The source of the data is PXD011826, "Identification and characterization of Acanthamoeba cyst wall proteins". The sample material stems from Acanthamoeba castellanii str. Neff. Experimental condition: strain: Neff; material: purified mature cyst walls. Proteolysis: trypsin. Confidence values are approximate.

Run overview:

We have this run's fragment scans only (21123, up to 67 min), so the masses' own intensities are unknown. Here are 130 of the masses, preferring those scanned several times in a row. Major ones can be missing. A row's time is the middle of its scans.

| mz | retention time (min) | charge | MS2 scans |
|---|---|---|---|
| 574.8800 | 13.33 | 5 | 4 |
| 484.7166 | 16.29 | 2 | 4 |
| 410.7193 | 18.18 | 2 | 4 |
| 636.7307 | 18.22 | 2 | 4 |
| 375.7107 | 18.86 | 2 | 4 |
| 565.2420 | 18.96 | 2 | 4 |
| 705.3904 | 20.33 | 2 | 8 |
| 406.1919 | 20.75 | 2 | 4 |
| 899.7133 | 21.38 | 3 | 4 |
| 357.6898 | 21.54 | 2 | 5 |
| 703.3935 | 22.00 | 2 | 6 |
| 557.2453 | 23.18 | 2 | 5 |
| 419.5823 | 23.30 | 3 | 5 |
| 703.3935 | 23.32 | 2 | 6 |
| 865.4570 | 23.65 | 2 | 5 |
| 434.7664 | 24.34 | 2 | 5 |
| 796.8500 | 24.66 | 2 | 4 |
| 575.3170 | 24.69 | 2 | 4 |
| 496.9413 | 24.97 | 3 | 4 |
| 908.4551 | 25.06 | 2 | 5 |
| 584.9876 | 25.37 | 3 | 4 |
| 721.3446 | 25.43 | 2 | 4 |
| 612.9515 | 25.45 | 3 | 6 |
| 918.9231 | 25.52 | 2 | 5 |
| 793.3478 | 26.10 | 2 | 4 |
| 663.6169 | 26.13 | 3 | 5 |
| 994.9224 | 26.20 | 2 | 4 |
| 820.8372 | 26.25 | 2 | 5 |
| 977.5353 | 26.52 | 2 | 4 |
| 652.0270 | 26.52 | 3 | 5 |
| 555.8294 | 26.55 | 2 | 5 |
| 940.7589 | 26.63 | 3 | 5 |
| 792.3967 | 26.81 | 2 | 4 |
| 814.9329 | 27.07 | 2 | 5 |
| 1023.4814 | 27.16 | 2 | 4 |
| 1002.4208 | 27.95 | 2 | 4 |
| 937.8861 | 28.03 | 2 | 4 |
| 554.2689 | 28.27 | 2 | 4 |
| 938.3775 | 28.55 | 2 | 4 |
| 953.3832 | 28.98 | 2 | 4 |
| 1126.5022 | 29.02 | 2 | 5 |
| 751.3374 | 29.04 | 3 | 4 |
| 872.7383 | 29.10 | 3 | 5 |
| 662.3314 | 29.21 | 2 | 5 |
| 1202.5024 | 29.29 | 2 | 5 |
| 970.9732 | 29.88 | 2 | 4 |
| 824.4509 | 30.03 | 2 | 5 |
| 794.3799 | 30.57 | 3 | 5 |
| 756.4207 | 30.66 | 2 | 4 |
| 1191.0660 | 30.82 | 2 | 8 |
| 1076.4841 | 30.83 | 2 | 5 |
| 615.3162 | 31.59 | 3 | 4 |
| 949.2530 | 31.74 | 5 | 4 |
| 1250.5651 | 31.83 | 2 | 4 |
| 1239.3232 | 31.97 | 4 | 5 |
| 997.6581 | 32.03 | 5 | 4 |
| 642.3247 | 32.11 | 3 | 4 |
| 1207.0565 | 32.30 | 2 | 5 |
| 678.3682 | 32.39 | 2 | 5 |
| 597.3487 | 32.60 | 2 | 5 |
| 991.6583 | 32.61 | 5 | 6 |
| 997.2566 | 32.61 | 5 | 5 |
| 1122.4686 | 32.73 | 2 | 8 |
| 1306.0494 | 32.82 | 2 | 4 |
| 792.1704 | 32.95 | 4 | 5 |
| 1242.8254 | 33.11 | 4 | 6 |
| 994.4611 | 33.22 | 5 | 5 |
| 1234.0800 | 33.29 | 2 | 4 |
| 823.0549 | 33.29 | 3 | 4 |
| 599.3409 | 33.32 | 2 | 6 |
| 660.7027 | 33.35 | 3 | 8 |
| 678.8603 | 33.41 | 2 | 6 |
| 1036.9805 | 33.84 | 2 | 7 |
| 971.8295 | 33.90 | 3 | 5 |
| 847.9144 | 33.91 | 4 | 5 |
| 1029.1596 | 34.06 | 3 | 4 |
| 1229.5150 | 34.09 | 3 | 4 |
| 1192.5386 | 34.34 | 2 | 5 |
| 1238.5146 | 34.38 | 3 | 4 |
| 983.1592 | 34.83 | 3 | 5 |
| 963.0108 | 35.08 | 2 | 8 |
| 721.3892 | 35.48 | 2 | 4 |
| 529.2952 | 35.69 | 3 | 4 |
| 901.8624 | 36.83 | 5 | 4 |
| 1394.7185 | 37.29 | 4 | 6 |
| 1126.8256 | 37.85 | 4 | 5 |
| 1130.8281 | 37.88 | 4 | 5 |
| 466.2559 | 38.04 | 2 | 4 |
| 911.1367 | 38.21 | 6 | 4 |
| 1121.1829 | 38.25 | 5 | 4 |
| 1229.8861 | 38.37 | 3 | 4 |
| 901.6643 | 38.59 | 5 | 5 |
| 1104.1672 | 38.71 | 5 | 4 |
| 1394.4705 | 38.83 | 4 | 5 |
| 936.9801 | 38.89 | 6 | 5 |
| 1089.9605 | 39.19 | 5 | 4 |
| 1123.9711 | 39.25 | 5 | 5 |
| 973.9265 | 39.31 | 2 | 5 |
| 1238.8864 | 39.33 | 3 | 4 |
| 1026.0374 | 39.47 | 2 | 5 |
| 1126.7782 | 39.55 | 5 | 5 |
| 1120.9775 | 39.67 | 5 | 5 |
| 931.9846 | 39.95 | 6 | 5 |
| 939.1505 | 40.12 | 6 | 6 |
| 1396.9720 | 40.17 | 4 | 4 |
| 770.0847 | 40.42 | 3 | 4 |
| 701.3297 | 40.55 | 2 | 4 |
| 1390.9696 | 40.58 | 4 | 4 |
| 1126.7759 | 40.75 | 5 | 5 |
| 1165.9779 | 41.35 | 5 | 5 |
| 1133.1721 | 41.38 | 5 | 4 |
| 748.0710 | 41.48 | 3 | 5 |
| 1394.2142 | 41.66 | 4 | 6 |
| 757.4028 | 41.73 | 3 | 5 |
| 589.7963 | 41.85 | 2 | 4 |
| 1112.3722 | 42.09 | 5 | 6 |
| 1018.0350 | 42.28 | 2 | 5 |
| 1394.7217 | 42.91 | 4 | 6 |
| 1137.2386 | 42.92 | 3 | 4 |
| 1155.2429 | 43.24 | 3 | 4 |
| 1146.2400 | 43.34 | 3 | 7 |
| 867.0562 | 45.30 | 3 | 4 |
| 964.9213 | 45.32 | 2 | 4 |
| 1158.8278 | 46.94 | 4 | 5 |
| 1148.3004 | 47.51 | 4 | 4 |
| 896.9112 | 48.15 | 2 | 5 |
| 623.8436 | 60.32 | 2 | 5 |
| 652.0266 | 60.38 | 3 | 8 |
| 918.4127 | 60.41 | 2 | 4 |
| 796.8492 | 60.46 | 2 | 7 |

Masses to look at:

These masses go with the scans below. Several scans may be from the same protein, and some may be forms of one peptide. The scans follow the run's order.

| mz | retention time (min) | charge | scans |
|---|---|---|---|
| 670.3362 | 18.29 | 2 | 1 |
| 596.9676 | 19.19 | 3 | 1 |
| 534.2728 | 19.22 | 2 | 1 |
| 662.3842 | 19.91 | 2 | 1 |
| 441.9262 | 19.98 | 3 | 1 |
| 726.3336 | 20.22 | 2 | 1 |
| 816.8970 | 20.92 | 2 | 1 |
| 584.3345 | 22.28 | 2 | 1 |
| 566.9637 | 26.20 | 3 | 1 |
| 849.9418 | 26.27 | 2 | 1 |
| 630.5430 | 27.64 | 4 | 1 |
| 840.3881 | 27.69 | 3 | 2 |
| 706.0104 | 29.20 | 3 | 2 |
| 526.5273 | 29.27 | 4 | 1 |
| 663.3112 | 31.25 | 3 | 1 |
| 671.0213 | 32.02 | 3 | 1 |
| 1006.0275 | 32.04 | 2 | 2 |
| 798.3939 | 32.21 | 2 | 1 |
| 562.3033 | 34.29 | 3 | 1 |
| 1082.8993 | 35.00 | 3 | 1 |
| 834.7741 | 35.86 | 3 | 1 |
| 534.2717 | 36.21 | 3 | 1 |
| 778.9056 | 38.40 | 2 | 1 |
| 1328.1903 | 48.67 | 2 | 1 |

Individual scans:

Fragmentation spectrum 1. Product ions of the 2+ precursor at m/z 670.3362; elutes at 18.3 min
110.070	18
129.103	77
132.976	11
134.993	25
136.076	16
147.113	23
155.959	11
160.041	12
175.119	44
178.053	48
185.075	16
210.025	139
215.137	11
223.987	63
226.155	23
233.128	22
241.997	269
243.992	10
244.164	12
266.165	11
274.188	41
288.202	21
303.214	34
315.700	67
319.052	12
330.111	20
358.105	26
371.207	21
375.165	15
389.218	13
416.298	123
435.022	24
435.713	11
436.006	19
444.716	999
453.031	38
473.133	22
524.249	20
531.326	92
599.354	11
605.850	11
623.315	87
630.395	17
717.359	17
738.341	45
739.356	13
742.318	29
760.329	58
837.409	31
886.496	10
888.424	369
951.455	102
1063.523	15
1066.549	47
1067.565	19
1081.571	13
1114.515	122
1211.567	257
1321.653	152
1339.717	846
Assignment: KPYNVDVGYER
Probability correct: 0.99
Competing matches: none close
Source protein: Actinrelated protein 3, putative (ACA1_396540, L8HDK5)
Marked peaks: 175.12 y1+; 524.25 y4+; 623.32 y5+; 738.34 y6+; 837.41 y7+; 951.46 y8+; 1114.52 y9+; 1211.57 y10+; 226.16 b2+; 389.22 b3+; 717.36 b6+; 371.21 b3-H2O+; 136.08 Y immonium

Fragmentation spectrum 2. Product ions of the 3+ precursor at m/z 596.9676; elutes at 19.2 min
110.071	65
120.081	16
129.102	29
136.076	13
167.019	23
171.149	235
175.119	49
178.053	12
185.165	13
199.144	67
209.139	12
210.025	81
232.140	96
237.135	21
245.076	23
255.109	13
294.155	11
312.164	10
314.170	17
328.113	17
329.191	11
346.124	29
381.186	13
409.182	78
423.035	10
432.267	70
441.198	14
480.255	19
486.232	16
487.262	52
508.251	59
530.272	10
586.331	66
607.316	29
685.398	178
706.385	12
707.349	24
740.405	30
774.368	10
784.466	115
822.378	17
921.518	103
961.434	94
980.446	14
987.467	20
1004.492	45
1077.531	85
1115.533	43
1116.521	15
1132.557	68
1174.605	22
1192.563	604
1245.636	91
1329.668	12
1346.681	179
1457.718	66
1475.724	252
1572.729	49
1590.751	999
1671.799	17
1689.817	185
Assignment: VVDETIQSC[Carbamidomethyl]PIDTRR
Probability correct: 0.99
Competing matches: none close
Source protein: Actinrelated protein 3, putative (ACA1_396540, L8HDK5)
Marked peaks: 175.12 y1+; 432.27 y3+; 1004.49 y8+; 1132.56 y9+; 1245.64 y10+; 1346.68 y11+; 1475.72 y12+; 1590.75 y13+; 1689.82 y14+; 199.14 b2+; 314.17 b3+; 530.27 y4-NH3+; 740.41 y6-NH3+; 987.47 y8-NH3+; 1115.53 y9-NH3+; 1457.72 y12-H2O+; 1572.73 y13-H2O+; 1671.80 y14-H2O+; 171.15 a2+; 245.08 internal DE; 328.11 internal DET-H2O; 346.12 internal DET

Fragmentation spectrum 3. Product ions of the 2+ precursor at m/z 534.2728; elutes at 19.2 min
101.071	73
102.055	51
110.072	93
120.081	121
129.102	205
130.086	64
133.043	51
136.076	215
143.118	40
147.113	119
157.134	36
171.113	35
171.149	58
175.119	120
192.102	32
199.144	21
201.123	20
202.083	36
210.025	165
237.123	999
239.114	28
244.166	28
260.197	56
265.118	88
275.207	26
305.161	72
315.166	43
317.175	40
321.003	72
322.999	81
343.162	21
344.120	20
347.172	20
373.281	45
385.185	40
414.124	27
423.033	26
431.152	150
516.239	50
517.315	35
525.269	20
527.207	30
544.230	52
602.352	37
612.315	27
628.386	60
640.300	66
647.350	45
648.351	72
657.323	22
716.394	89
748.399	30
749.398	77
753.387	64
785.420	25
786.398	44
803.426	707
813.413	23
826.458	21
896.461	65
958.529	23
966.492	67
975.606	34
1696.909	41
Assignment: TYSNNDILK
Probability correct: 0.99
Competing matches: none close
Source protein: Elongation factor 1-gamma family protein (ACA1_268910, L8H2Q1)
Marked peaks: 147.11 y1+; 260.20 y2+; 373.28 y3+; 602.35 y5+; 716.39 y6+; 803.43 y7+; 966.49 y8+; 265.12 b2+; 129.10 y1-H2O+; 130.09 y1-NH3+; 785.42 y7-H2O+; 786.40 y7-NH3+; 237.12 a2+; 525.27 prec-H2O++; 202.08 internal SN; 343.16 internal NDI; 344.12 internal NND; 431.15 internal SNND; 136.08 Y immonium

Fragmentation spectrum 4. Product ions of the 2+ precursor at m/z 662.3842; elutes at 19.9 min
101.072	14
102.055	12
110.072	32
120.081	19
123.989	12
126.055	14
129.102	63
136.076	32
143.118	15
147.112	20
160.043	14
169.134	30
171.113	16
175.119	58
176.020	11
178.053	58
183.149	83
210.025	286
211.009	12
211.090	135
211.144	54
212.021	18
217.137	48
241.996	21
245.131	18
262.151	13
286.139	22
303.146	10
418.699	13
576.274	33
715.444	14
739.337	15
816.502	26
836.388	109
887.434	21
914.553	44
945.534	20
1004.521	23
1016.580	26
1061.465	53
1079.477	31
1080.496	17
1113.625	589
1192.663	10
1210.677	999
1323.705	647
Assignment: IPPAETLEVAKR
Probability correct: 0.99
Competing matches: none close
Source protein: Actinrelated protein 3, putative (ACA1_396540, L8HDK5)
Marked peaks: 175.12 y1+; 715.44 y6+; 945.53 y8+; 1016.58 y9+; 1113.63 y10+; 1210.68 y11+; 211.14 b2+; 1192.66 y11-H2O+; 183.15 a2+; 143.12 internal VA-CO; 171.11 internal VA; 102.06 E immonium

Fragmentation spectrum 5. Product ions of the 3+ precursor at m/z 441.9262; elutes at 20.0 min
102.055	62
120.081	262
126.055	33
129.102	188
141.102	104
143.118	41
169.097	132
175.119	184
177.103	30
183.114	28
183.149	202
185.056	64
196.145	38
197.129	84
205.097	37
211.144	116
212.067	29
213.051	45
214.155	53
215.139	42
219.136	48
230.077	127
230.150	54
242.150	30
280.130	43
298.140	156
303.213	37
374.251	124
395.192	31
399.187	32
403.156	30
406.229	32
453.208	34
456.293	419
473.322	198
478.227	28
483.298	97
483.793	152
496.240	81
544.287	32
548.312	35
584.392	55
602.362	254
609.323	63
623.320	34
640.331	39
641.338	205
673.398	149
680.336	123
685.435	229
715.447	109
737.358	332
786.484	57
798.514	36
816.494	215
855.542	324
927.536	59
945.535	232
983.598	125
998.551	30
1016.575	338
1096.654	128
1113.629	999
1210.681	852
The same neutral mass as scan 4, at another charge and at about the same time. Shared peaks include scan 4's b2+, y1+, y6+, y8+, y9+, y10+ and y11+.
Assignment: IPPAETLEVAKR
Probability correct: 0.99
Competing matches: none close
Source protein: Actinrelated protein 3, putative (ACA1_396540, L8HDK5)
Marked peaks: 175.12 y1+; 303.21 y2+; 374.25 y3+; 473.32 y4+; 602.36 y5+; 715.45 y6+; 816.49 y7+; 945.54 y8+; 1016.58 y9+; 1113.63 y10+; 1210.68 y11+; 211.14 b2+; 609.32 b6+; 456.29 y4-NH3+; 548.31 y10-H2O++; 183.15 a2+; 141.10 internal PA-CO; 169.10 internal PA; 197.13 internal TL-H2O; 215.14 internal TL; 280.13 internal PAE-H2O; 298.14 internal PAE; 395.19 internal PPAE; 399.19 internal PAET; 496.24 internal PPAET; 102.06 E immonium

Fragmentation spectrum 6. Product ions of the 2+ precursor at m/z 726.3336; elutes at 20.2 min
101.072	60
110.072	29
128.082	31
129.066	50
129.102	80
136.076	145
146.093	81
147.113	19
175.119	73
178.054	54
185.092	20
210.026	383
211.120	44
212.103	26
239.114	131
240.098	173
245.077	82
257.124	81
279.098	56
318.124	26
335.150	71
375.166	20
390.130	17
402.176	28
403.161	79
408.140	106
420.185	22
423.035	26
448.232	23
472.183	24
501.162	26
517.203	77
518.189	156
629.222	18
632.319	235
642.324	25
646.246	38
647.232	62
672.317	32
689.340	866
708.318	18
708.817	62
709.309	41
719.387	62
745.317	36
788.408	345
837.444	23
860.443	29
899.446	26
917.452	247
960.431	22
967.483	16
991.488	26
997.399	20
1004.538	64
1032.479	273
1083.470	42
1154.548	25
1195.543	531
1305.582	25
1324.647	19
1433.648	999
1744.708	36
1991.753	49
Assignment: QQYDEVGPSIC[Carbamidomethyl]R
Probability correct: 0.99
Competing matches: none close
Source protein: Actinrelated protein 3, putative (ACA1_396540, L8HDK5)
Marked peaks: 175.12 y1+; 335.15 y2+; 448.23 y3+; 632.32 y5+; 689.34 y6+; 788.41 y7+; 917.45 y8+; 1032.48 y9+; 1195.54 y10+; 257.12 b2+; 420.19 b3+; 318.12 y2-NH3+; 672.32 y6-NH3+; 899.45 y8-H2O+; 1305.58 y11-H2O+; 239.11 b2-H2O+; 240.10 b2-NH3+; 402.18 b3-H2O+; 403.16 b3-NH3+; 517.20 b4-H2O+; 518.19 b4-NH3+; 646.25 b5-H2O+; 647.23 b5-NH3+; 745.32 b6-H2O+; 101.07 a1+; 185.09 internal PS; 245.08 internal DE; 279.10 internal YD; 390.13 internal YDE-H2O; 408.14 internal YDE; 136.08 Y immonium

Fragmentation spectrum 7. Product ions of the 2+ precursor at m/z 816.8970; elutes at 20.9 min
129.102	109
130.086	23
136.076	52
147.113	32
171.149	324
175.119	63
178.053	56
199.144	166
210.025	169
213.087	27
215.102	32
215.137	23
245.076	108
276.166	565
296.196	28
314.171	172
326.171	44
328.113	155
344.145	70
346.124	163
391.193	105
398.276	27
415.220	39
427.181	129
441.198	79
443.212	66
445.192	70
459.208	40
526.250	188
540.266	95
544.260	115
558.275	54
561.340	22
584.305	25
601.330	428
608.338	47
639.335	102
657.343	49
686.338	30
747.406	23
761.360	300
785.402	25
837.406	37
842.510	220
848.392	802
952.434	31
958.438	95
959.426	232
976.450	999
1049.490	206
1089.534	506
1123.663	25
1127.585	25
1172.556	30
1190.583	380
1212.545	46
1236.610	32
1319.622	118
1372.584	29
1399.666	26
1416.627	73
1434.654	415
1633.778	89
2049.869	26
Against scan 2, this peptide measures about 156.10 Da lighter. The peaks in common include that scan's b2+, b3+ and y1+. Moved by the same mass: scan 2's y3+ to 276.17 (y2+ here), y8+ to 848.39 (y7+ here), y9+ to 976.45 (y8+ here), y10+ to 1089.53 (y9+ here), y11+ to 1190.58 (y10+ here).
Assignment: VVDETIQSC[Carbamidomethyl]PIDTR
Probability correct: 0.99
Competing matches: none close
Source protein: Actinrelated protein 3, putative (ACA1_396540, L8HDK5)
Marked peaks: 175.12 y1+; 276.17 y2+; 391.19 y3+; 601.33 y5+; 761.36 y6+; 848.39 y7+; 976.45 y8+; 1089.53 y9+; 1190.58 y10+; 1319.62 y11+; 1434.65 y12+; 199.14 b2+; 314.17 b3+; 443.21 b4+; 544.26 b5+; 657.34 b6+; 785.40 b7+; 584.31 y5-NH3+; 958.44 y8-H2O+; 959.43 y8-NH3+; 526.25 b5-H2O+; 639.34 b6-H2O+; 171.15 a2+; 415.22 a4+; 215.10 internal VD; 215.14 internal TI; 245.08 internal DE; 326.17 internal PID; 328.11 internal DET-H2O; 344.15 internal VDE; 346.12 internal DET; 445.19 internal VDET; 459.21 internal DETI

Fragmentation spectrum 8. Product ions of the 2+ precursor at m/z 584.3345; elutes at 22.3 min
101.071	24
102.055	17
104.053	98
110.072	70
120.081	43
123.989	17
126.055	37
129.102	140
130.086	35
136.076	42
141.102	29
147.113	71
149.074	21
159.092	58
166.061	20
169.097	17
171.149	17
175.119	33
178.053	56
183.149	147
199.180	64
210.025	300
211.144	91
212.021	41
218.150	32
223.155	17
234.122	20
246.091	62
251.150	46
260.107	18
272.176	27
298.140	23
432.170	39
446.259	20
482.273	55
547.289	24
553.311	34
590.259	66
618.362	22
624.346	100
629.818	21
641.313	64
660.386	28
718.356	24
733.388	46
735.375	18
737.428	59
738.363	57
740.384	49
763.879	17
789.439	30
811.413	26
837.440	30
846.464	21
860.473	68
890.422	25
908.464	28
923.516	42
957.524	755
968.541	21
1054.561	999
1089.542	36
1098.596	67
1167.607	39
Compared with scan 4, this peptide measures about 156.10 Da lighter. Recurring here: scan 4's b2+. Shifted by that mass: that scan's y8+ to 789.44 (y7+ here), y9+ to 860.47 (y8+ here), y10+ to 957.52 (y9+ here).
Assignment: IPPAETLEVAK
Probability correct: 0.99
Competing matches: none close
Source protein: Actinrelated protein 3, putative (ACA1_396540, L8HDK5)
Marked peaks: 147.11 y1+; 218.15 y2+; 446.26 y4+; 660.39 y6+; 789.44 y7+; 860.47 y8+; 957.52 y9+; 211.14 b2+; 129.10 y1-H2O+; 130.09 y1-NH3+; 183.15 a2+; 141.10 internal PA-CO; 169.10 internal PA; 298.14 internal PAE; 641.31 internal PAETLE; 102.06 E immonium
Likely also present: MNWIAAPTHK [z=2] - 246.09 b2+; 432.17 b3+; 482.27 y4+; 553.31 y5+; 624.35 y6+; 737.43 y7+

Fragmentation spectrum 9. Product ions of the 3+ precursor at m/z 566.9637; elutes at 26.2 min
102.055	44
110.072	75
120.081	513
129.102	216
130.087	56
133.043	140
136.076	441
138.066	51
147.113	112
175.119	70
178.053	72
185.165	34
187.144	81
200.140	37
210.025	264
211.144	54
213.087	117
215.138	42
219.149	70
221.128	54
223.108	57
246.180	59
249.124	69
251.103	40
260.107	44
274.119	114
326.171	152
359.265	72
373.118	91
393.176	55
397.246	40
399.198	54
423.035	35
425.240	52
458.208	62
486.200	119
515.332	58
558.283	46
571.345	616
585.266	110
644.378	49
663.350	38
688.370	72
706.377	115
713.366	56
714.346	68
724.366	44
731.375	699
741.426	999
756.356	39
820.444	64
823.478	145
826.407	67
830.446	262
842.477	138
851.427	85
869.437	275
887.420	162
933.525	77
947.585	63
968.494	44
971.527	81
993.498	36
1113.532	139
Assignment: IKETFSYVC[Carbamidomethyl]PDIVK
Probability correct: 0.99
Competing matches: none close
Source protein: Actinrelated protein 3, putative (ACA1_396540, L8HDK5)
Marked peaks: 147.11 y1+; 246.18 y2+; 359.27 y3+; 571.35 y5+; 731.38 y6+; 830.45 y7+; 993.50 y8+; 706.38 b6+; 869.44 b7+; 129.10 y1-H2O+; 130.09 y1-NH3+; 713.37 y6-H2O+; 714.35 y6-NH3+; 688.37 b6-H2O+; 851.43 b7-H2O+; 213.09 internal PD; 221.13 internal TF-CO; 223.11 internal SY-CO; 249.12 internal TF; 251.10 internal SY; 260.11 internal VC[Carbamidomethyl]; 326.17 internal PDI; 373.12 internal C[Carbamidomethyl]PD; 425.24 internal PDIV; 486.20 internal C[Carbamidomethyl]PDI; 102.06 E immonium; 120.08 F immonium; 133.04 C(cam) immonium; 136.08 Y immonium

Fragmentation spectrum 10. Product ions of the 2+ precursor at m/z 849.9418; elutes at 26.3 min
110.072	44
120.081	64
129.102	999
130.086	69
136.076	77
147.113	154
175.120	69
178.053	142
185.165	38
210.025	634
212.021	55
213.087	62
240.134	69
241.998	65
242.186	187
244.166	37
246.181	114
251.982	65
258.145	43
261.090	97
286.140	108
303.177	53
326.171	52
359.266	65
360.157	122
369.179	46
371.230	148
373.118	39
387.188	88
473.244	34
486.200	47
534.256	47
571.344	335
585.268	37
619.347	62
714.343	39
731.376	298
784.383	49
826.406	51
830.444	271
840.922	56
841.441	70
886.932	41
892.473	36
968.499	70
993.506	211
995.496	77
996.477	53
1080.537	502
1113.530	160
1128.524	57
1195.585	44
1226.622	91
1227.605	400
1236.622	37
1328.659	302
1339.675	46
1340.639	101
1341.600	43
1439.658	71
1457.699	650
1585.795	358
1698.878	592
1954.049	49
The same neutral mass as scan 9, at another charge and at about the same time. The peaks in common include scan 9's y1+, y2+, y3+, y5+, y6+, y7+ and y8+.
Assignment: IKETFSYVC[Carbamidomethyl]PDIVK
Probability correct: 0.99
Competing matches: none close
Source protein: Actinrelated protein 3, putative (ACA1_396540, L8HDK5)
Marked peaks: 147.11 y1+; 246.18 y2+; 359.27 y3+; 571.34 y5+; 731.38 y6+; 830.44 y7+; 993.51 y8+; 1080.54 y9+; 1227.61 y10+; 1328.66 y11+; 1457.70 y12+; 1585.80 y13+; 242.19 b2+; 371.23 b3+; 619.35 b5+; 968.50 b8+; 129.10 y1-H2O+; 130.09 y1-NH3+; 714.34 y6-NH3+; 1698.88 prec+; 213.09 internal PD; 240.13 internal KE-H2O; 258.15 internal KE; 326.17 internal PDI; 373.12 internal C[Carbamidomethyl]PD; 486.20 internal C[Carbamidomethyl]PDI; 120.08 F immonium; 136.08 Y immonium

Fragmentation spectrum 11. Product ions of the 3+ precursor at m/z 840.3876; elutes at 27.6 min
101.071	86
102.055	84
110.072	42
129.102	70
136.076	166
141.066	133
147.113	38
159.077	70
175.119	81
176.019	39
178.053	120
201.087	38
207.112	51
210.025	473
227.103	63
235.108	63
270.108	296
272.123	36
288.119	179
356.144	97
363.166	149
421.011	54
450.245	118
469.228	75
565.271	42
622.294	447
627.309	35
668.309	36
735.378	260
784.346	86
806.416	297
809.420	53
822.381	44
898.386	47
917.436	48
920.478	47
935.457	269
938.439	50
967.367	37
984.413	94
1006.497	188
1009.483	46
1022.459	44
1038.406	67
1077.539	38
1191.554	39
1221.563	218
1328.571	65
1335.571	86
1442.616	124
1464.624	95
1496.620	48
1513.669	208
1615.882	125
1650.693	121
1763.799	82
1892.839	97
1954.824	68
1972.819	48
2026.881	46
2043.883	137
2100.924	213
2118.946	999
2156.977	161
Assignment: GTELPEELWENPDAEHHTWTK
Probability correct: 0.99
Competing matches: none close
Source protein: Elongation factor 1-gamma family protein (ACA1_268910, L8H2Q1)
Marked peaks: 147.11 y1+; 809.42 y6+; 938.44 y7+; 1009.48 y8+; 1221.56 y10+; 668.31 y11++; 1464.62 y12+; 1763.80 y14+; 1892.84 y15+; 2118.95 y17+; 159.08 b2+; 288.12 b3+; 627.31 b6+; 129.10 y1-H2O+; 2100.92 y17-H2O+; 141.07 b2-H2O+; 270.11 b3-H2O+; 984.41 b17-NH3++; 356.14 internal PEE; 469.23 internal ELPE; 784.35 internal PEELWE; 102.06 E immonium; 110.07 H immonium

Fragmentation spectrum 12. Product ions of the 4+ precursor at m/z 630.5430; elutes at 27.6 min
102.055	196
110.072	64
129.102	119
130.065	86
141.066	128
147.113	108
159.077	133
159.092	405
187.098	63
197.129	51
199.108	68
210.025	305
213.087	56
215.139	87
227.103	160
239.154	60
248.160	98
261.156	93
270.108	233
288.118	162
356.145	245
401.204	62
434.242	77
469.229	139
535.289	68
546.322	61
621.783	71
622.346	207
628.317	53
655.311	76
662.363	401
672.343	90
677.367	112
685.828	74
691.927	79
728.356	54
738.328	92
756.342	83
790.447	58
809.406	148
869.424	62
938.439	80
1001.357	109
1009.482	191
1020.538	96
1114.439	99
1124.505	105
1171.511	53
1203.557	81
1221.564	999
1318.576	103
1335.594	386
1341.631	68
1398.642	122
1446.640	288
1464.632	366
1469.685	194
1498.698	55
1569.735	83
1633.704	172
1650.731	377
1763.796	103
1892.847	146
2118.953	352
The same neutral mass as scan 11, in a different charge state and at about the same time. Shared peaks include scan 11's y6+, y7+, y8+, y10+, y12+, y14+, y15+ and y17+.
Assignment: GTELPEELWENPDAEHHTWTK
Probability correct: 0.99
Competing matches: none close
Source protein: Elongation factor 1-gamma family protein (ACA1_268910, L8H2Q1)
Marked peaks: 147.11 y1+; 248.16 y2+; 434.24 y3+; 535.29 y4+; 672.34 y5+; 809.41 y6+; 938.44 y7+; 1009.48 y8+; 1124.51 y9+; 1221.56 y10+; 1335.59 y11+; 1464.63 y12+; 1650.73 y13+; 1763.80 y14+; 1892.85 y15+; 2118.95 y17+; 159.08 b2+; 288.12 b3+; 401.20 b4+; 756.34 b7+; 869.42 b8+; 129.10 y1-H2O+; 655.31 y5-NH3+; 1203.56 y10-H2O+; 1318.58 y11-NH3+; 1446.64 y12-H2O+; 1633.70 y13-NH3+; 141.07 b2-H2O+; 270.11 b3-H2O+; 738.33 b7-H2O+; 199.11 internal PE-CO; 213.09 internal PD; 227.10 internal PE; 356.15 internal PEE; 469.23 internal ELPE; 102.06 E immonium; 110.07 H immonium; 159.09 W immonium

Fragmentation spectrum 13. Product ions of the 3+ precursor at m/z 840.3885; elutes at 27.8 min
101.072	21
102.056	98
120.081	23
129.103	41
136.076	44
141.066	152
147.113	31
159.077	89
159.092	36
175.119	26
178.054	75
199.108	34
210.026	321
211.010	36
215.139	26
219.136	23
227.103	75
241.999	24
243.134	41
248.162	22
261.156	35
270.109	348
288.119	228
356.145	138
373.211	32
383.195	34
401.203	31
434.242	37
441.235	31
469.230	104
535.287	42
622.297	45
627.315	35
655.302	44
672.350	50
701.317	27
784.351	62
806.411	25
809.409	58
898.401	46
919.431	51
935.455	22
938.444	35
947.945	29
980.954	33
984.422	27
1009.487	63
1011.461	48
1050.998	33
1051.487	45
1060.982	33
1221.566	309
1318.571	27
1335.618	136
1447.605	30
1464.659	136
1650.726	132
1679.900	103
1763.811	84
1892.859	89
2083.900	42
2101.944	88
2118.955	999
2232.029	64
Same neutral mass as scan 12, in a different charge state and at about the same time. The peaks in common include scan 12's y8+, y10+, y11+, y12+, y13+, y14+, y15+ and y17+.
Assignment: GTELPEELWENPDAEHHTWTK
Probability correct: 0.99
Competing matches: none close
Source protein: Elongation factor 1-gamma family protein (ACA1_268910, L8H2Q1)
Marked peaks: 147.11 y1+; 248.16 y2+; 434.24 y3+; 535.29 y4+; 672.35 y5+; 809.41 y6+; 938.44 y7+; 1009.49 y8+; 1221.57 y10+; 1335.62 y11+; 1464.66 y12+; 1650.73 y13+; 1763.81 y14+; 1892.86 y15+; 1011.46 y16++; 2118.96 y17+; 2232.03 y18+; 159.08 b2+; 288.12 b3+; 401.20 b4+; 129.10 y1-H2O+; 1318.57 y11-NH3+; 1447.61 y12-NH3+; 2101.94 y17-NH3+; 1051.49 y17-NH3++; 141.07 b2-H2O+; 270.11 b3-H2O+; 383.20 b4-H2O+; 984.42 b17-NH3++; 373.21 a4+; 199.11 internal PE-CO; 215.14 internal EL-CO; 227.10 internal PE; 243.13 internal EL; 356.15 internal PEE; 441.24 internal TELP; 469.23 internal ELPE; 784.35 internal PEELWE; 102.06 E immonium; 159.09 W immonium

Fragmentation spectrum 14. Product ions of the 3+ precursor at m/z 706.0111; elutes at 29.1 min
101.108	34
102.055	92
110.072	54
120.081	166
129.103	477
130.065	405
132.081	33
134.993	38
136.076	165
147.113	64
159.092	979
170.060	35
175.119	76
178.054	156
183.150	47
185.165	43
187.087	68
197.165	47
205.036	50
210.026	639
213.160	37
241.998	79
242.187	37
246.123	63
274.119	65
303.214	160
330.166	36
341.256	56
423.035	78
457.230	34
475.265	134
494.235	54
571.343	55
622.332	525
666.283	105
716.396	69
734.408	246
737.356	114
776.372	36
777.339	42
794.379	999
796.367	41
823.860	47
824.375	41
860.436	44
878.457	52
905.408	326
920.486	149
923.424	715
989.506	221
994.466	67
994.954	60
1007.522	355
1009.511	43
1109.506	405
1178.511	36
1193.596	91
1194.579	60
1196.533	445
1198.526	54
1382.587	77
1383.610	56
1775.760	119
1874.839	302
Assignment: KLVETYWSWEGDFGDRK
Probability correct: 0.99
Competing matches: none close
Source protein: Elongation factor 1-gamma family protein (ACA1_268910, L8H2Q1)
Marked peaks: 147.11 y1+; 303.21 y2+; 475.27 y4+; 622.33 y5+; 737.36 y6+; 794.38 y7+; 923.42 y8+; 1109.51 y9+; 1196.53 y10+; 823.86 y13++; 1775.76 y14+; 1874.84 y15+; 994.47 y16++; 242.19 b2+; 341.26 b3+; 571.34 b5+; 734.41 b6+; 920.49 b7+; 1007.52 b8+; 1193.60 b9+; 129.10 y1-H2O+; 776.37 y7-H2O+; 905.41 y8-H2O+; 1178.51 y10-H2O+; 716.40 b6-H2O+; 989.51 b8-H2O+; 101.11 a1+; 185.17 internal LV-CO; 213.16 internal LV; 246.12 internal WS-CO; 274.12 internal WS; 330.17 internal VET; 102.06 E immonium; 120.08 F immonium; 136.08 Y immonium; 159.09 W immonium

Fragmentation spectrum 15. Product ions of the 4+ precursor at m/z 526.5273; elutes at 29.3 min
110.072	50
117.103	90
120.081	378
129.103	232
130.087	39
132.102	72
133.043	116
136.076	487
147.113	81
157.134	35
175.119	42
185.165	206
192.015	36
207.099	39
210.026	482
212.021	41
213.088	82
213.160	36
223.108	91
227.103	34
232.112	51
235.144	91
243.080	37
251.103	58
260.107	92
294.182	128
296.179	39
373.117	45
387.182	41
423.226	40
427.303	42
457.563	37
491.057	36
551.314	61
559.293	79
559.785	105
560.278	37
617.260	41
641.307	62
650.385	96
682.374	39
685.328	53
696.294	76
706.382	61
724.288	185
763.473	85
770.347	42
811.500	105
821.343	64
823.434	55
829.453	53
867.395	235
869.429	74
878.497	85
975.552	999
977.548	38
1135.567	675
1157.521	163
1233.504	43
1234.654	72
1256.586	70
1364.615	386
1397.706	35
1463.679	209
Compared with scan 9, the neutral mass is about 404.21 Da heavier. Shared peaks include that scan's b6+, b7+ and y1+. Shifted by that mass: scan 9's y2+ to 650.39 (y5+ here), y3+ to 763.47 (y6+ here), y5+ to 975.55 (y8+ here), y6+ to 1135.57 (y9+ here), y7+ to 1234.65 (y10+ here).
Assignment: IKETFSYVC[Carbamidomethyl]PDIVKEFK
Probability correct: 0.99
Competing matches: none close
Source protein: Actinrelated protein 3, putative (ACA1_396540, L8HDK5)
Marked peaks: 147.11 y1+; 294.18 y2+; 423.23 y3+; 551.31 y4+; 650.39 y5+; 763.47 y6+; 878.50 y7+; 975.55 y8+; 1135.57 y9+; 1234.65 y10+; 1397.71 y11+; 706.38 b6+; 869.43 b7+; 129.10 y1-H2O+; 130.09 y1-NH3+; 559.29 y9-H2O++; 559.79 y9-NH3++; 185.17 internal IV-CO; 213.09 internal PD; 213.16 internal IV; 223.11 internal SY-CO; 232.11 internal VC[Carbamidomethyl]-CO; 251.10 internal SY; 260.11 internal VC[Carbamidomethyl]; 373.12 internal C[Carbamidomethyl]PD; 682.37 internal PDIVKE; 120.08 F immonium; 133.04 C(cam) immonium; 136.08 Y immonium

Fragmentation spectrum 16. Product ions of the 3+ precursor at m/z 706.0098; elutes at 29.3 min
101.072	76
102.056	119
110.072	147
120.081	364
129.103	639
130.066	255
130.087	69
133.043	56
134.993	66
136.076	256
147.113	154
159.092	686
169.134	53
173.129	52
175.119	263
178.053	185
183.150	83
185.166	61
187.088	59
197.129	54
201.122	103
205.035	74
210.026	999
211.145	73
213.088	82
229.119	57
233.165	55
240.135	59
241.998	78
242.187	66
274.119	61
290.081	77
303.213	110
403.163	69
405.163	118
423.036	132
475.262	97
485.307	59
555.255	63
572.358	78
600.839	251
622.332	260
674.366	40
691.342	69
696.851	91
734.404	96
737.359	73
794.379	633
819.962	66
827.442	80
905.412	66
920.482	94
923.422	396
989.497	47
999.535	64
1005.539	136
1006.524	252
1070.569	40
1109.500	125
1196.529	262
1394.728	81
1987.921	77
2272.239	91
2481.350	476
Same precursor as scan 14 and at about the same time. The peaks in common include scan 14's y2+, y4+, y5+, y6+, y7+, y8+, y9+ and y10+.
Assignment: KLVETYWSWEGDFGDRK
Probability correct: 0.99
Competing matches: none close
Source protein: Elongation factor 1-gamma family protein (ACA1_268910, L8H2Q1)
Marked peaks: 147.11 y1+; 303.21 y2+; 475.26 y4+; 622.33 y5+; 737.36 y6+; 794.38 y7+; 923.42 y8+; 1109.50 y9+; 555.26 y9++; 1196.53 y10+; 1987.92 y16+; 242.19 b2+; 734.40 b6+; 920.48 b7+; 129.10 y1-H2O+; 130.09 y1-NH3+; 905.41 y8-H2O+; 989.50 b8-H2O+; 403.16 internal SWE; 102.06 E immonium; 120.08 F immonium; 136.08 Y immonium; 159.09 W immonium

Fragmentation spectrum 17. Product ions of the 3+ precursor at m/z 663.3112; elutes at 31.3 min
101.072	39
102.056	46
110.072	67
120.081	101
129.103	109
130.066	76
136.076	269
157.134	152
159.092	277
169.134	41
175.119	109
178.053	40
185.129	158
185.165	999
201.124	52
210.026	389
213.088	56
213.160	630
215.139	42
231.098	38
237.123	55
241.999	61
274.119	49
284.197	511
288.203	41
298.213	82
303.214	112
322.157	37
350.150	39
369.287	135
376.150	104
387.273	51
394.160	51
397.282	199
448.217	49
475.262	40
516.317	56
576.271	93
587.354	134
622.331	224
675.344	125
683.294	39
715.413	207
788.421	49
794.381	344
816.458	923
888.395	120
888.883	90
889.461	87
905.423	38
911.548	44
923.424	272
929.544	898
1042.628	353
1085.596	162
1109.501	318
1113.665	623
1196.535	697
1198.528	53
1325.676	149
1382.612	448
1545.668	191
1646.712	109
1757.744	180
Relative to scan 16, the neutral mass is about 128.10 Da lighter. Recurring here: scan 16's y2+, y4+, y5+, y7+, y8+, y9+ and y10+.
Assignment: LVETYWSWEGDFGDRK
Probability correct: 0.99
Competing matches: none close
Source protein: Elongation factor 1-gamma family protein (ACA1_268910, L8H2Q1)
Marked peaks: 303.21 y2+; 475.26 y4+; 622.33 y5+; 794.38 y7+; 923.42 y8+; 1109.50 y9+; 1196.54 y10+; 1382.61 y11+; 1545.67 y12+; 1646.71 y13+; 888.40 y14++; 213.16 b2+; 129.10 y1-H2O+; 683.29 y11-NH3++; 1757.74 y14-H2O+; 185.17 a2+; 213.09 internal ET-H2O; 231.10 internal ET; 274.12 internal WS; 322.16 internal YW-CO; 350.15 internal YW; 376.15 internal ETY-H2O; 394.16 internal ETY; 102.06 E immonium; 120.08 F immonium; 136.08 Y immonium; 159.09 W immonium
Likely also present: VLAIITQAEVIR [z=2] - 175.12 y1+; 284.20 b3+; 288.20 y2+; 387.27 y3+; 397.28 b4+; 516.32 y4+; 587.35 y5+; 715.41 y6+; 816.46 y7+; 929.54 y8+; 1042.63 y9+; 1113.67 y10+

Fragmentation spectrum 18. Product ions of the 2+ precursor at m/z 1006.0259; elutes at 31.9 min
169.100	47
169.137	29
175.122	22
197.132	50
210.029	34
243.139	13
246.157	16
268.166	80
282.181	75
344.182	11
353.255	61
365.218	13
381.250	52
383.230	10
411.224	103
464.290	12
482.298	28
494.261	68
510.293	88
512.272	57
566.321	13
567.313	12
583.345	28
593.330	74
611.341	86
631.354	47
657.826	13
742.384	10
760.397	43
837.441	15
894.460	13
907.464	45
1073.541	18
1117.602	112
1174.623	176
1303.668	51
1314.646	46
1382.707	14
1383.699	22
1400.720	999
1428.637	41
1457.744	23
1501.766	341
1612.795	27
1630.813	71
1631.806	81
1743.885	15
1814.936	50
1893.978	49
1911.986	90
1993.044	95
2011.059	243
Assignment: VPALETPEGPLFESNAIAR
Probability correct: 0.99
Competing matches: none close
Source protein: Elongation factor 1-gamma family protein (ACA1_268910, L8H2Q1)
Marked peaks: 246.16 y2+; 631.35 y6+; 760.40 y7+; 907.46 y8+; 1117.60 y10+; 1174.62 y11+; 1303.67 y12+; 1400.72 y13+; 1501.77 y14+; 1630.81 y15+; 1743.89 y16+; 1814.94 y17+; 1911.99 y18+; 268.17 b3+; 381.25 b4+; 510.29 b5+; 611.34 b6+; 837.44 b8+; 894.46 b9+; 742.38 y7-H2O+; 1382.71 y13-H2O+; 1383.70 y13-NH3+; 1612.80 y15-H2O+; 1893.98 y18-H2O+; 593.33 b6-H2O+; 353.26 a4+; 482.30 a5+; 583.35 a6+; 2011.06 prec+; 282.18 internal PAL; 344.18 internal LET; 411.22 internal PALE; 494.26 internal PEGPL; 512.27 internal PALET; 1631.81 y15+ isotope

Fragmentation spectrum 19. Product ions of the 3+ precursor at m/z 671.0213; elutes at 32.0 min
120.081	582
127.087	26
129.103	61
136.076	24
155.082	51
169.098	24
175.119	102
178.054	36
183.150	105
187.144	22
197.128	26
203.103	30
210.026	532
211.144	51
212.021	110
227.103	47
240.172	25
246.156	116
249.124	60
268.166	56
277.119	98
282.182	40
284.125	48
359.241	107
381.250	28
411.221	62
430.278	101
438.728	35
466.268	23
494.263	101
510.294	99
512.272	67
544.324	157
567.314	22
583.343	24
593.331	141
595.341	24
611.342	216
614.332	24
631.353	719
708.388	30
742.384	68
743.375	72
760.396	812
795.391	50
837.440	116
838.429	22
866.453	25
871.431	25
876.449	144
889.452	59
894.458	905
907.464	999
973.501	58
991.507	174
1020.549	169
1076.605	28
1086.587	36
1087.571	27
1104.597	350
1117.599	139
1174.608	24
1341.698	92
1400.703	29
The same neutral mass as scan 18, at another charge and at about the same time. Recurring here: that scan's b6+, b8+, b9+, y2+, y6+, y7+, y8+ and y10+.
Assignment: VPALETPEGPLFESNAIAR
Probability correct: 0.98
Competing matches: none close
Source protein: Elongation factor 1-gamma family protein (ACA1_268910, L8H2Q1)
Marked peaks: 175.12 y1+; 246.16 y2+; 359.24 y3+; 430.28 y4+; 544.32 y5+; 631.35 y6+; 760.40 y7+; 907.46 y8+; 1020.55 y9+; 1117.60 y10+; 197.13 b2+; 268.17 b3+; 381.25 b4+; 510.29 b5+; 611.34 b6+; 708.39 b7+; 837.44 b8+; 894.46 b9+; 991.51 b10+; 1104.60 b11+; 614.33 y6-NH3+; 742.38 y7-H2O+; 743.38 y7-NH3+; 889.45 y8-H2O+; 593.33 b6-H2O+; 876.45 b9-H2O+; 973.50 b10-H2O+; 1086.59 b11-H2O+; 240.17 a3+; 583.34 a6+; 1076.61 a11+; 127.09 internal GP-CO; 155.08 internal GP; 169.10 internal PA; 183.15 internal PL-CO; 211.14 internal PL; 227.10 internal PE; 249.12 internal FE-CO; 277.12 internal FE; 282.18 internal PAL; 284.13 internal PEG; 494.26 internal PEGPL; 512.27 internal PALET; 120.08 F immonium

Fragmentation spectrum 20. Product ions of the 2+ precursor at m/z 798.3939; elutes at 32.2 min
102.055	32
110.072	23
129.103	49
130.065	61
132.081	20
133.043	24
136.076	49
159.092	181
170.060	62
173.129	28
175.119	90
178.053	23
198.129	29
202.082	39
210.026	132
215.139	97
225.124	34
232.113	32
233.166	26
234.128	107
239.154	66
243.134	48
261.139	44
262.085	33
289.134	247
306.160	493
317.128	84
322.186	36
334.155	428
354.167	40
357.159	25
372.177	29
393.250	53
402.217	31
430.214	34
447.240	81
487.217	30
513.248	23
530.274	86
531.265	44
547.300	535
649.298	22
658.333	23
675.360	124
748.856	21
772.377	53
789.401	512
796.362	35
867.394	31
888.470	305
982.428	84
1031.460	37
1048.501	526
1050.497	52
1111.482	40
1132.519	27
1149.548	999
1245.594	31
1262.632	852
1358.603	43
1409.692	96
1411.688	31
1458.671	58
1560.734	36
Assignment: WFLTC[Carbamidomethyl]VNQPQFR
Probability correct: 0.99
Competing matches: none close
Source protein: Elongation factor 1-gamma family protein (ACA1_268910, L8H2Q1)
Marked peaks: 175.12 y1+; 322.19 y2+; 547.30 y4+; 675.36 y5+; 789.40 y6+; 888.47 y7+; 1048.50 y8+; 1149.55 y9+; 1262.63 y10+; 1409.69 y11+; 334.16 b2+; 447.24 b3+; 658.33 y5-NH3+; 772.38 y6-NH3+; 1132.52 y9-NH3+; 530.27 b4-H2O+; 306.16 a2+; 215.14 internal LT; 262.09 internal TC[Carbamidomethyl]; 133.04 C(cam) immonium; 159.09 W immonium

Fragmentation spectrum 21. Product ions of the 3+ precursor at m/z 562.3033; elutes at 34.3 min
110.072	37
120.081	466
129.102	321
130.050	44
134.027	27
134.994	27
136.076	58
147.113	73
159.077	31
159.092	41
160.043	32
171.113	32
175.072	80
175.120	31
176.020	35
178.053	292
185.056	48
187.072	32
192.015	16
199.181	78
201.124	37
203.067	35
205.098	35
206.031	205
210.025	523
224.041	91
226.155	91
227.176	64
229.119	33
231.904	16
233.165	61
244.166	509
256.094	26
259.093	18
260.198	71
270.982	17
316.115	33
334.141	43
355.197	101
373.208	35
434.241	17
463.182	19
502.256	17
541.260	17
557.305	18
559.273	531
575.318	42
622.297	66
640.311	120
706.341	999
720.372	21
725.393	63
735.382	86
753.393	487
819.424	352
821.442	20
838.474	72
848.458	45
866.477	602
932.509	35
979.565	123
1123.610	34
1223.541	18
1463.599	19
Assignment: KYGFGSLLIFGEEPK
Probability correct: 0.99
Competing matches: none close
Source protein: Elongation factor 1-gamma family protein (ACA1_268910, L8H2Q1)
Marked peaks: 147.11 y1+; 244.17 y2+; 373.21 y3+; 502.26 y4+; 559.27 y5+; 706.34 y6+; 819.42 y7+; 932.51 y8+; 640.31 b6+; 753.39 b7+; 866.48 b8+; 979.57 b9+; 129.10 y1-H2O+; 226.16 y2-H2O+; 355.20 y3-H2O+; 541.26 y5-H2O+; 622.30 b6-H2O+; 735.38 b7-H2O+; 725.39 a7+; 159.08 internal GE-CO; 187.07 internal GE; 199.18 internal LL-CO; 201.12 internal SL; 205.10 internal GF; 227.18 internal LL; 259.09 internal EE; 316.12 internal GEE; 334.14 internal FGE; 463.18 internal FGEE; 120.08 F immonium; 136.08 Y immonium

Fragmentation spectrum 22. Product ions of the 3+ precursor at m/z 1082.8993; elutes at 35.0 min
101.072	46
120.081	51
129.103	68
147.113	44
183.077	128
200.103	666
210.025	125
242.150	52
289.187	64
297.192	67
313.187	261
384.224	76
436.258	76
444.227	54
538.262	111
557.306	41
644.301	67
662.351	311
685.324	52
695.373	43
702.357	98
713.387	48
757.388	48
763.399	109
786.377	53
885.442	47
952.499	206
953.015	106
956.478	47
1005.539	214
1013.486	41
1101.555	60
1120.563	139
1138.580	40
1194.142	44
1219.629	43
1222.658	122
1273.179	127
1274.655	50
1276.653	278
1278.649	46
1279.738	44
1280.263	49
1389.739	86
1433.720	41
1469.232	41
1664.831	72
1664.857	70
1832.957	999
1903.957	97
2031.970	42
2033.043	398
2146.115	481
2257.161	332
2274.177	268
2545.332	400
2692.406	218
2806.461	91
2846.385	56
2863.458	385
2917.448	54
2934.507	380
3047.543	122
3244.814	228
Assignment: AQIAGNFTGLQIEAPAFQIGVDNKTPEFAAK
Probability correct: 0.99
Competing matches: none close
Source protein: Elongation factor 1-gamma family protein (ACA1_268910, L8H2Q1)
Marked peaks: 147.11 y1+; 289.19 y3+; 436.26 y4+; 662.35 y6+; 763.40 y7+; 1005.54 y9+; 1120.56 y10+; 1219.63 y11+; 1276.65 y12+; 1389.74 y13+; 695.37 y13++; 1664.86 y15+; 1832.96 y17+; 952.50 y18++; 2033.04 y19+; 2146.12 y20+; 2274.18 y21+; 1194.14 y22++; 2545.33 y24+; 1273.18 y24++; 2692.41 y25+; 2806.46 y26+; 2863.46 y27+; 2934.51 y28+; 200.10 b2+; 313.19 b3+; 384.22 b4+; 702.36 b7+; 129.10 y1-H2O+; 2257.16 y21-NH3+; 183.08 b2-NH3+; 538.26 b6-NH3+; 685.32 b7-NH3+; 786.38 b8-NH3+; 956.48 b10-NH3+; 242.15 internal QI; 444.23 internal PAFQ; 557.31 internal PAFQI; 101.07 Q immonium; 120.08 F immonium

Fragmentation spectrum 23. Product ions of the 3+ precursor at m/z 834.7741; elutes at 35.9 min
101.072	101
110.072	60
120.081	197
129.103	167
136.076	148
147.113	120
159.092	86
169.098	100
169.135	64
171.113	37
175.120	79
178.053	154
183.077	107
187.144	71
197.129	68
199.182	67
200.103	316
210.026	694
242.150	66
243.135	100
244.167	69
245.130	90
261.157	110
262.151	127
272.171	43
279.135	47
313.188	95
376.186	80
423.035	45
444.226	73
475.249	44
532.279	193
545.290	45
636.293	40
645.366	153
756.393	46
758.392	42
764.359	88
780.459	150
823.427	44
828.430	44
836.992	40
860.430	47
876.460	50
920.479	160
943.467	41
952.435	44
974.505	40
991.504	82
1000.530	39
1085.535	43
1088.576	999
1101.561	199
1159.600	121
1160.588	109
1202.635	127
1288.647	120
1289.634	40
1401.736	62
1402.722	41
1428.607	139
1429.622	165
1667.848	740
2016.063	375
Relative to scan 22, this peptide measures about 744.38 Da lighter. Shared peaks include that scan's b2+, b3+ and y1+. Moved by the same mass: scan 22's y9+ to 261.16 (y2+ here), y10+ to 376.19 (y3+ here), y11+ to 475.25 (y4+ here), y12+ to 532.28 (y5+ here), y13+ to 645.37 (y6+ here).
Assignment: AQIAGNFTGLQIEAPAFQIGVDNK
Probability correct: 0.99
Competing matches: none close
Source protein: Elongation factor 1-gamma family protein (ACA1_268910, L8H2Q1)
Marked peaks: 147.11 y1+; 261.16 y2+; 376.19 y3+; 475.25 y4+; 532.28 y5+; 645.37 y6+; 920.48 y8+; 991.50 y9+; 1088.58 y10+; 1159.60 y11+; 1288.65 y12+; 1401.74 y13+; 974.51 y18++; 200.10 b2+; 313.19 b3+; 860.43 b9+; 1101.56 b11+; 129.10 y1-H2O+; 756.39 y7-NH3+; 183.08 b2-NH3+; 242.15 internal IAG; 444.23 internal PAFQ; 101.07 Q immonium; 120.08 F immonium

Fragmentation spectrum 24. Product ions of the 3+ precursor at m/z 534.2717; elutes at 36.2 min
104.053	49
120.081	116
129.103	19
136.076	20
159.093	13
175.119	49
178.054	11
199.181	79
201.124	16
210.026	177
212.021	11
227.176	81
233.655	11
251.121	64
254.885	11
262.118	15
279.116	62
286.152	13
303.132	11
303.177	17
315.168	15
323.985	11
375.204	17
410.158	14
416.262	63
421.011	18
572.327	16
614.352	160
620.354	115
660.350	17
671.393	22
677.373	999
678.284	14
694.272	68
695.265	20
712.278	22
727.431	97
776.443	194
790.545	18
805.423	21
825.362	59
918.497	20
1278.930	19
Assignment: MFMTSNLVGGFLQR
Probability correct: 0.99
Competing matches: none close
Source protein: Elongation factor 1-gamma family protein (ACA1_268910, L8H2Q1)
Marked peaks: 175.12 y1+; 303.18 y2+; 416.26 y3+; 620.35 y5+; 677.37 y6+; 776.44 y7+; 279.12 b2+; 410.16 b3+; 712.28 b6+; 825.36 b7+; 286.15 y2-NH3+; 660.35 y6-NH3+; 694.27 b6-H2O+; 251.12 a2+; 262.12 internal GGF; 303.13 internal TSN; 315.17 internal SNL; 375.20 internal GGFL; 104.05 M immonium; 120.08 F immonium

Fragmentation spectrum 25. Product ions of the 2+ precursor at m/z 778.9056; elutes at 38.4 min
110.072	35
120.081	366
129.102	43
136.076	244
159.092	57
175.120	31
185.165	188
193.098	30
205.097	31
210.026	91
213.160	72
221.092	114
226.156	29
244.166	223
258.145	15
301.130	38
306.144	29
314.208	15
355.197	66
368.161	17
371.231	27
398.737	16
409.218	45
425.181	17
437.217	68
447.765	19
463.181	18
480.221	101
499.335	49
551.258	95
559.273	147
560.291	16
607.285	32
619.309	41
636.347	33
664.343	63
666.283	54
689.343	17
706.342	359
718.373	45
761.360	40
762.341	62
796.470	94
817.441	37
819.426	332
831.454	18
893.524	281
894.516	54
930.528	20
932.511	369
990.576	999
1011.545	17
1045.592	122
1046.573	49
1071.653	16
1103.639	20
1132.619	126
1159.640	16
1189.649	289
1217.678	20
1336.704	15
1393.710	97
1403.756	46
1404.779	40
Compared with scan 21, the neutral mass is about 128.09 Da lighter. Recurring here: that scan's y2+, y5+, y6+, y7+ and y8+.
Assignment: YGFGSLLIFGEEPK
Probability correct: 0.99
Competing matches: none close
Source protein: Elongation factor 1-gamma family protein (ACA1_268910, L8H2Q1)
Marked peaks: 244.17 y2+; 559.27 y5+; 706.34 y6+; 819.43 y7+; 932.51 y8+; 1045.59 y9+; 1132.62 y10+; 1189.65 y11+; 1336.70 y12+; 221.09 b2+; 368.16 b3+; 425.18 b4+; 129.10 y1-H2O+; 226.16 y2-H2O+; 355.20 y3-H2O+; 607.29 b6-H2O+; 193.10 a2+; 205.10 internal GF; 258.15 internal GSL; 314.21 internal SLL; 371.23 internal GSLL; 463.18 internal FGEE; 120.08 F immonium; 136.08 Y immonium

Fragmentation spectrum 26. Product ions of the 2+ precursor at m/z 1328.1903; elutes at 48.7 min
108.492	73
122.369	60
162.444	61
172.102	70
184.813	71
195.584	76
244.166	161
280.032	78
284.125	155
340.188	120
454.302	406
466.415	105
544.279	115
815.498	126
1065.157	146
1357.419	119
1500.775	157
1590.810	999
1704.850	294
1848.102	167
Assignment: FLGPEIFFNPEIFSSDFLTPLPK
Probability correct: 0.90
Competing matches: none close
Source protein: Actinrelated protein 3, putative (ACA1_396540, L8HDK5)
Marked peaks: 244.17 y2+; 454.30 y4+; 815.50 y7+; 1590.81 y14+; 1704.85 y15+; 544.28 b5+; 284.13 internal GPE; 340.19 internal PEI

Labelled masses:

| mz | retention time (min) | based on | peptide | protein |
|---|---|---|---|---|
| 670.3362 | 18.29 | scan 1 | KPYNVDVGYER | Actinrelated protein 3, putative (L8HDK5) |
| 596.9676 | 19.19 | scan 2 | VVDETIQSC[Carbamidomethyl]PIDTRR | Actinrelated protein 3, putative (L8HDK5) |
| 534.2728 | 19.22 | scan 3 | TYSNNDILK | Elongation factor 1-gamma family protein (L8H2Q1) |
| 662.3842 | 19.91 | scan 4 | IPPAETLEVAKR | Actinrelated protein 3, putative (L8HDK5) |
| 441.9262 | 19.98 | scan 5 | IPPAETLEVAKR | Actinrelated protein 3, putative (L8HDK5) |
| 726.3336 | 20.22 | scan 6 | QQYDEVGPSIC[Carbamidomethyl]R | Actinrelated protein 3, putative (L8HDK5) |
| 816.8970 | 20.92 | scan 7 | VVDETIQSC[Carbamidomethyl]PIDTR | Actinrelated protein 3, putative (L8HDK5) |
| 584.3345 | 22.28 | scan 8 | IPPAETLEVAK | Actinrelated protein 3, putative (L8HDK5) |
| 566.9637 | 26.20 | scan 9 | IKETFSYVC[Carbamidomethyl]PDIVK | Actinrelated protein 3, putative (L8HDK5) |
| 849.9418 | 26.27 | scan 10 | IKETFSYVC[Carbamidomethyl]PDIVK | Actinrelated protein 3, putative (L8HDK5) |
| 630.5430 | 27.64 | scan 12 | GTELPEELWENPDAEHHTWTK | Elongation factor 1-gamma family protein (L8H2Q1) |
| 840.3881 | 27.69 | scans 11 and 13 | GTELPEELWENPDAEHHTWTK | Elongation factor 1-gamma family protein (L8H2Q1) |
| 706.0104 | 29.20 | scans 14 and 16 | KLVETYWSWEGDFGDRK | Elongation factor 1-gamma family protein (L8H2Q1) |
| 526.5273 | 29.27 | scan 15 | IKETFSYVC[Carbamidomethyl]PDIVKEFK | Actinrelated protein 3, putative (L8HDK5) |
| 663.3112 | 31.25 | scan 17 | LVETYWSWEGDFGDRK | Elongation factor 1-gamma family protein (L8H2Q1) |
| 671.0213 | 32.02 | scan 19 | VPALETPEGPLFESNAIAR | Elongation factor 1-gamma family protein (L8H2Q1) |
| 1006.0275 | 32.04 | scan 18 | VPALETPEGPLFESNAIAR | Elongation factor 1-gamma family protein (L8H2Q1) |
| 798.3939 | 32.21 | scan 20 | WFLTC[Carbamidomethyl]VNQPQFR | Elongation factor 1-gamma family protein (L8H2Q1) |
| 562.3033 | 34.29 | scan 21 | KYGFGSLLIFGEEPK | Elongation factor 1-gamma family protein (L8H2Q1) |
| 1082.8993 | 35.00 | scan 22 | AQIAGNFTGLQIEAPAFQIGVDNKTPEFAAK | Elongation factor 1-gamma family protein (L8H2Q1) |
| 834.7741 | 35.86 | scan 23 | AQIAGNFTGLQIEAPAFQIGVDNK | Elongation factor 1-gamma family protein (L8H2Q1) |
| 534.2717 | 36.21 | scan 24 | MFMTSNLVGGFLQR | Elongation factor 1-gamma family protein (L8H2Q1) |
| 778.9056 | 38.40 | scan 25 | YGFGSLLIFGEEPK | Elongation factor 1-gamma family protein (L8H2Q1) |
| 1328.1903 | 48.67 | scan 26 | FLGPEIFFNPEIFSSDFLTPLPK | Actinrelated protein 3, putative (L8HDK5) |

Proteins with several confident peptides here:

- Scans 1, 2, 4, 5, 6, 7, 8, 9, 10, 15 and 26: 9 peptides of Actinrelated protein 3, putative (ACA1_396540, L8HDK5). These scans cover residues 224-252, 274-322 and 407-418 of its 428 residues.
- Scans 3, 11, 12, 13, 14, 16, 17, 18, 19, 20, 21, 22, 23, 24 and 25: 11 peptides of Elongation factor 1-gamma family protein (ACA1_268910, L8H2Q1). These scans cover residues 17-47, 53-71, 188-199, 270-278, 309-322, 328-342, 353-373 and 383-399 of its 408 residues.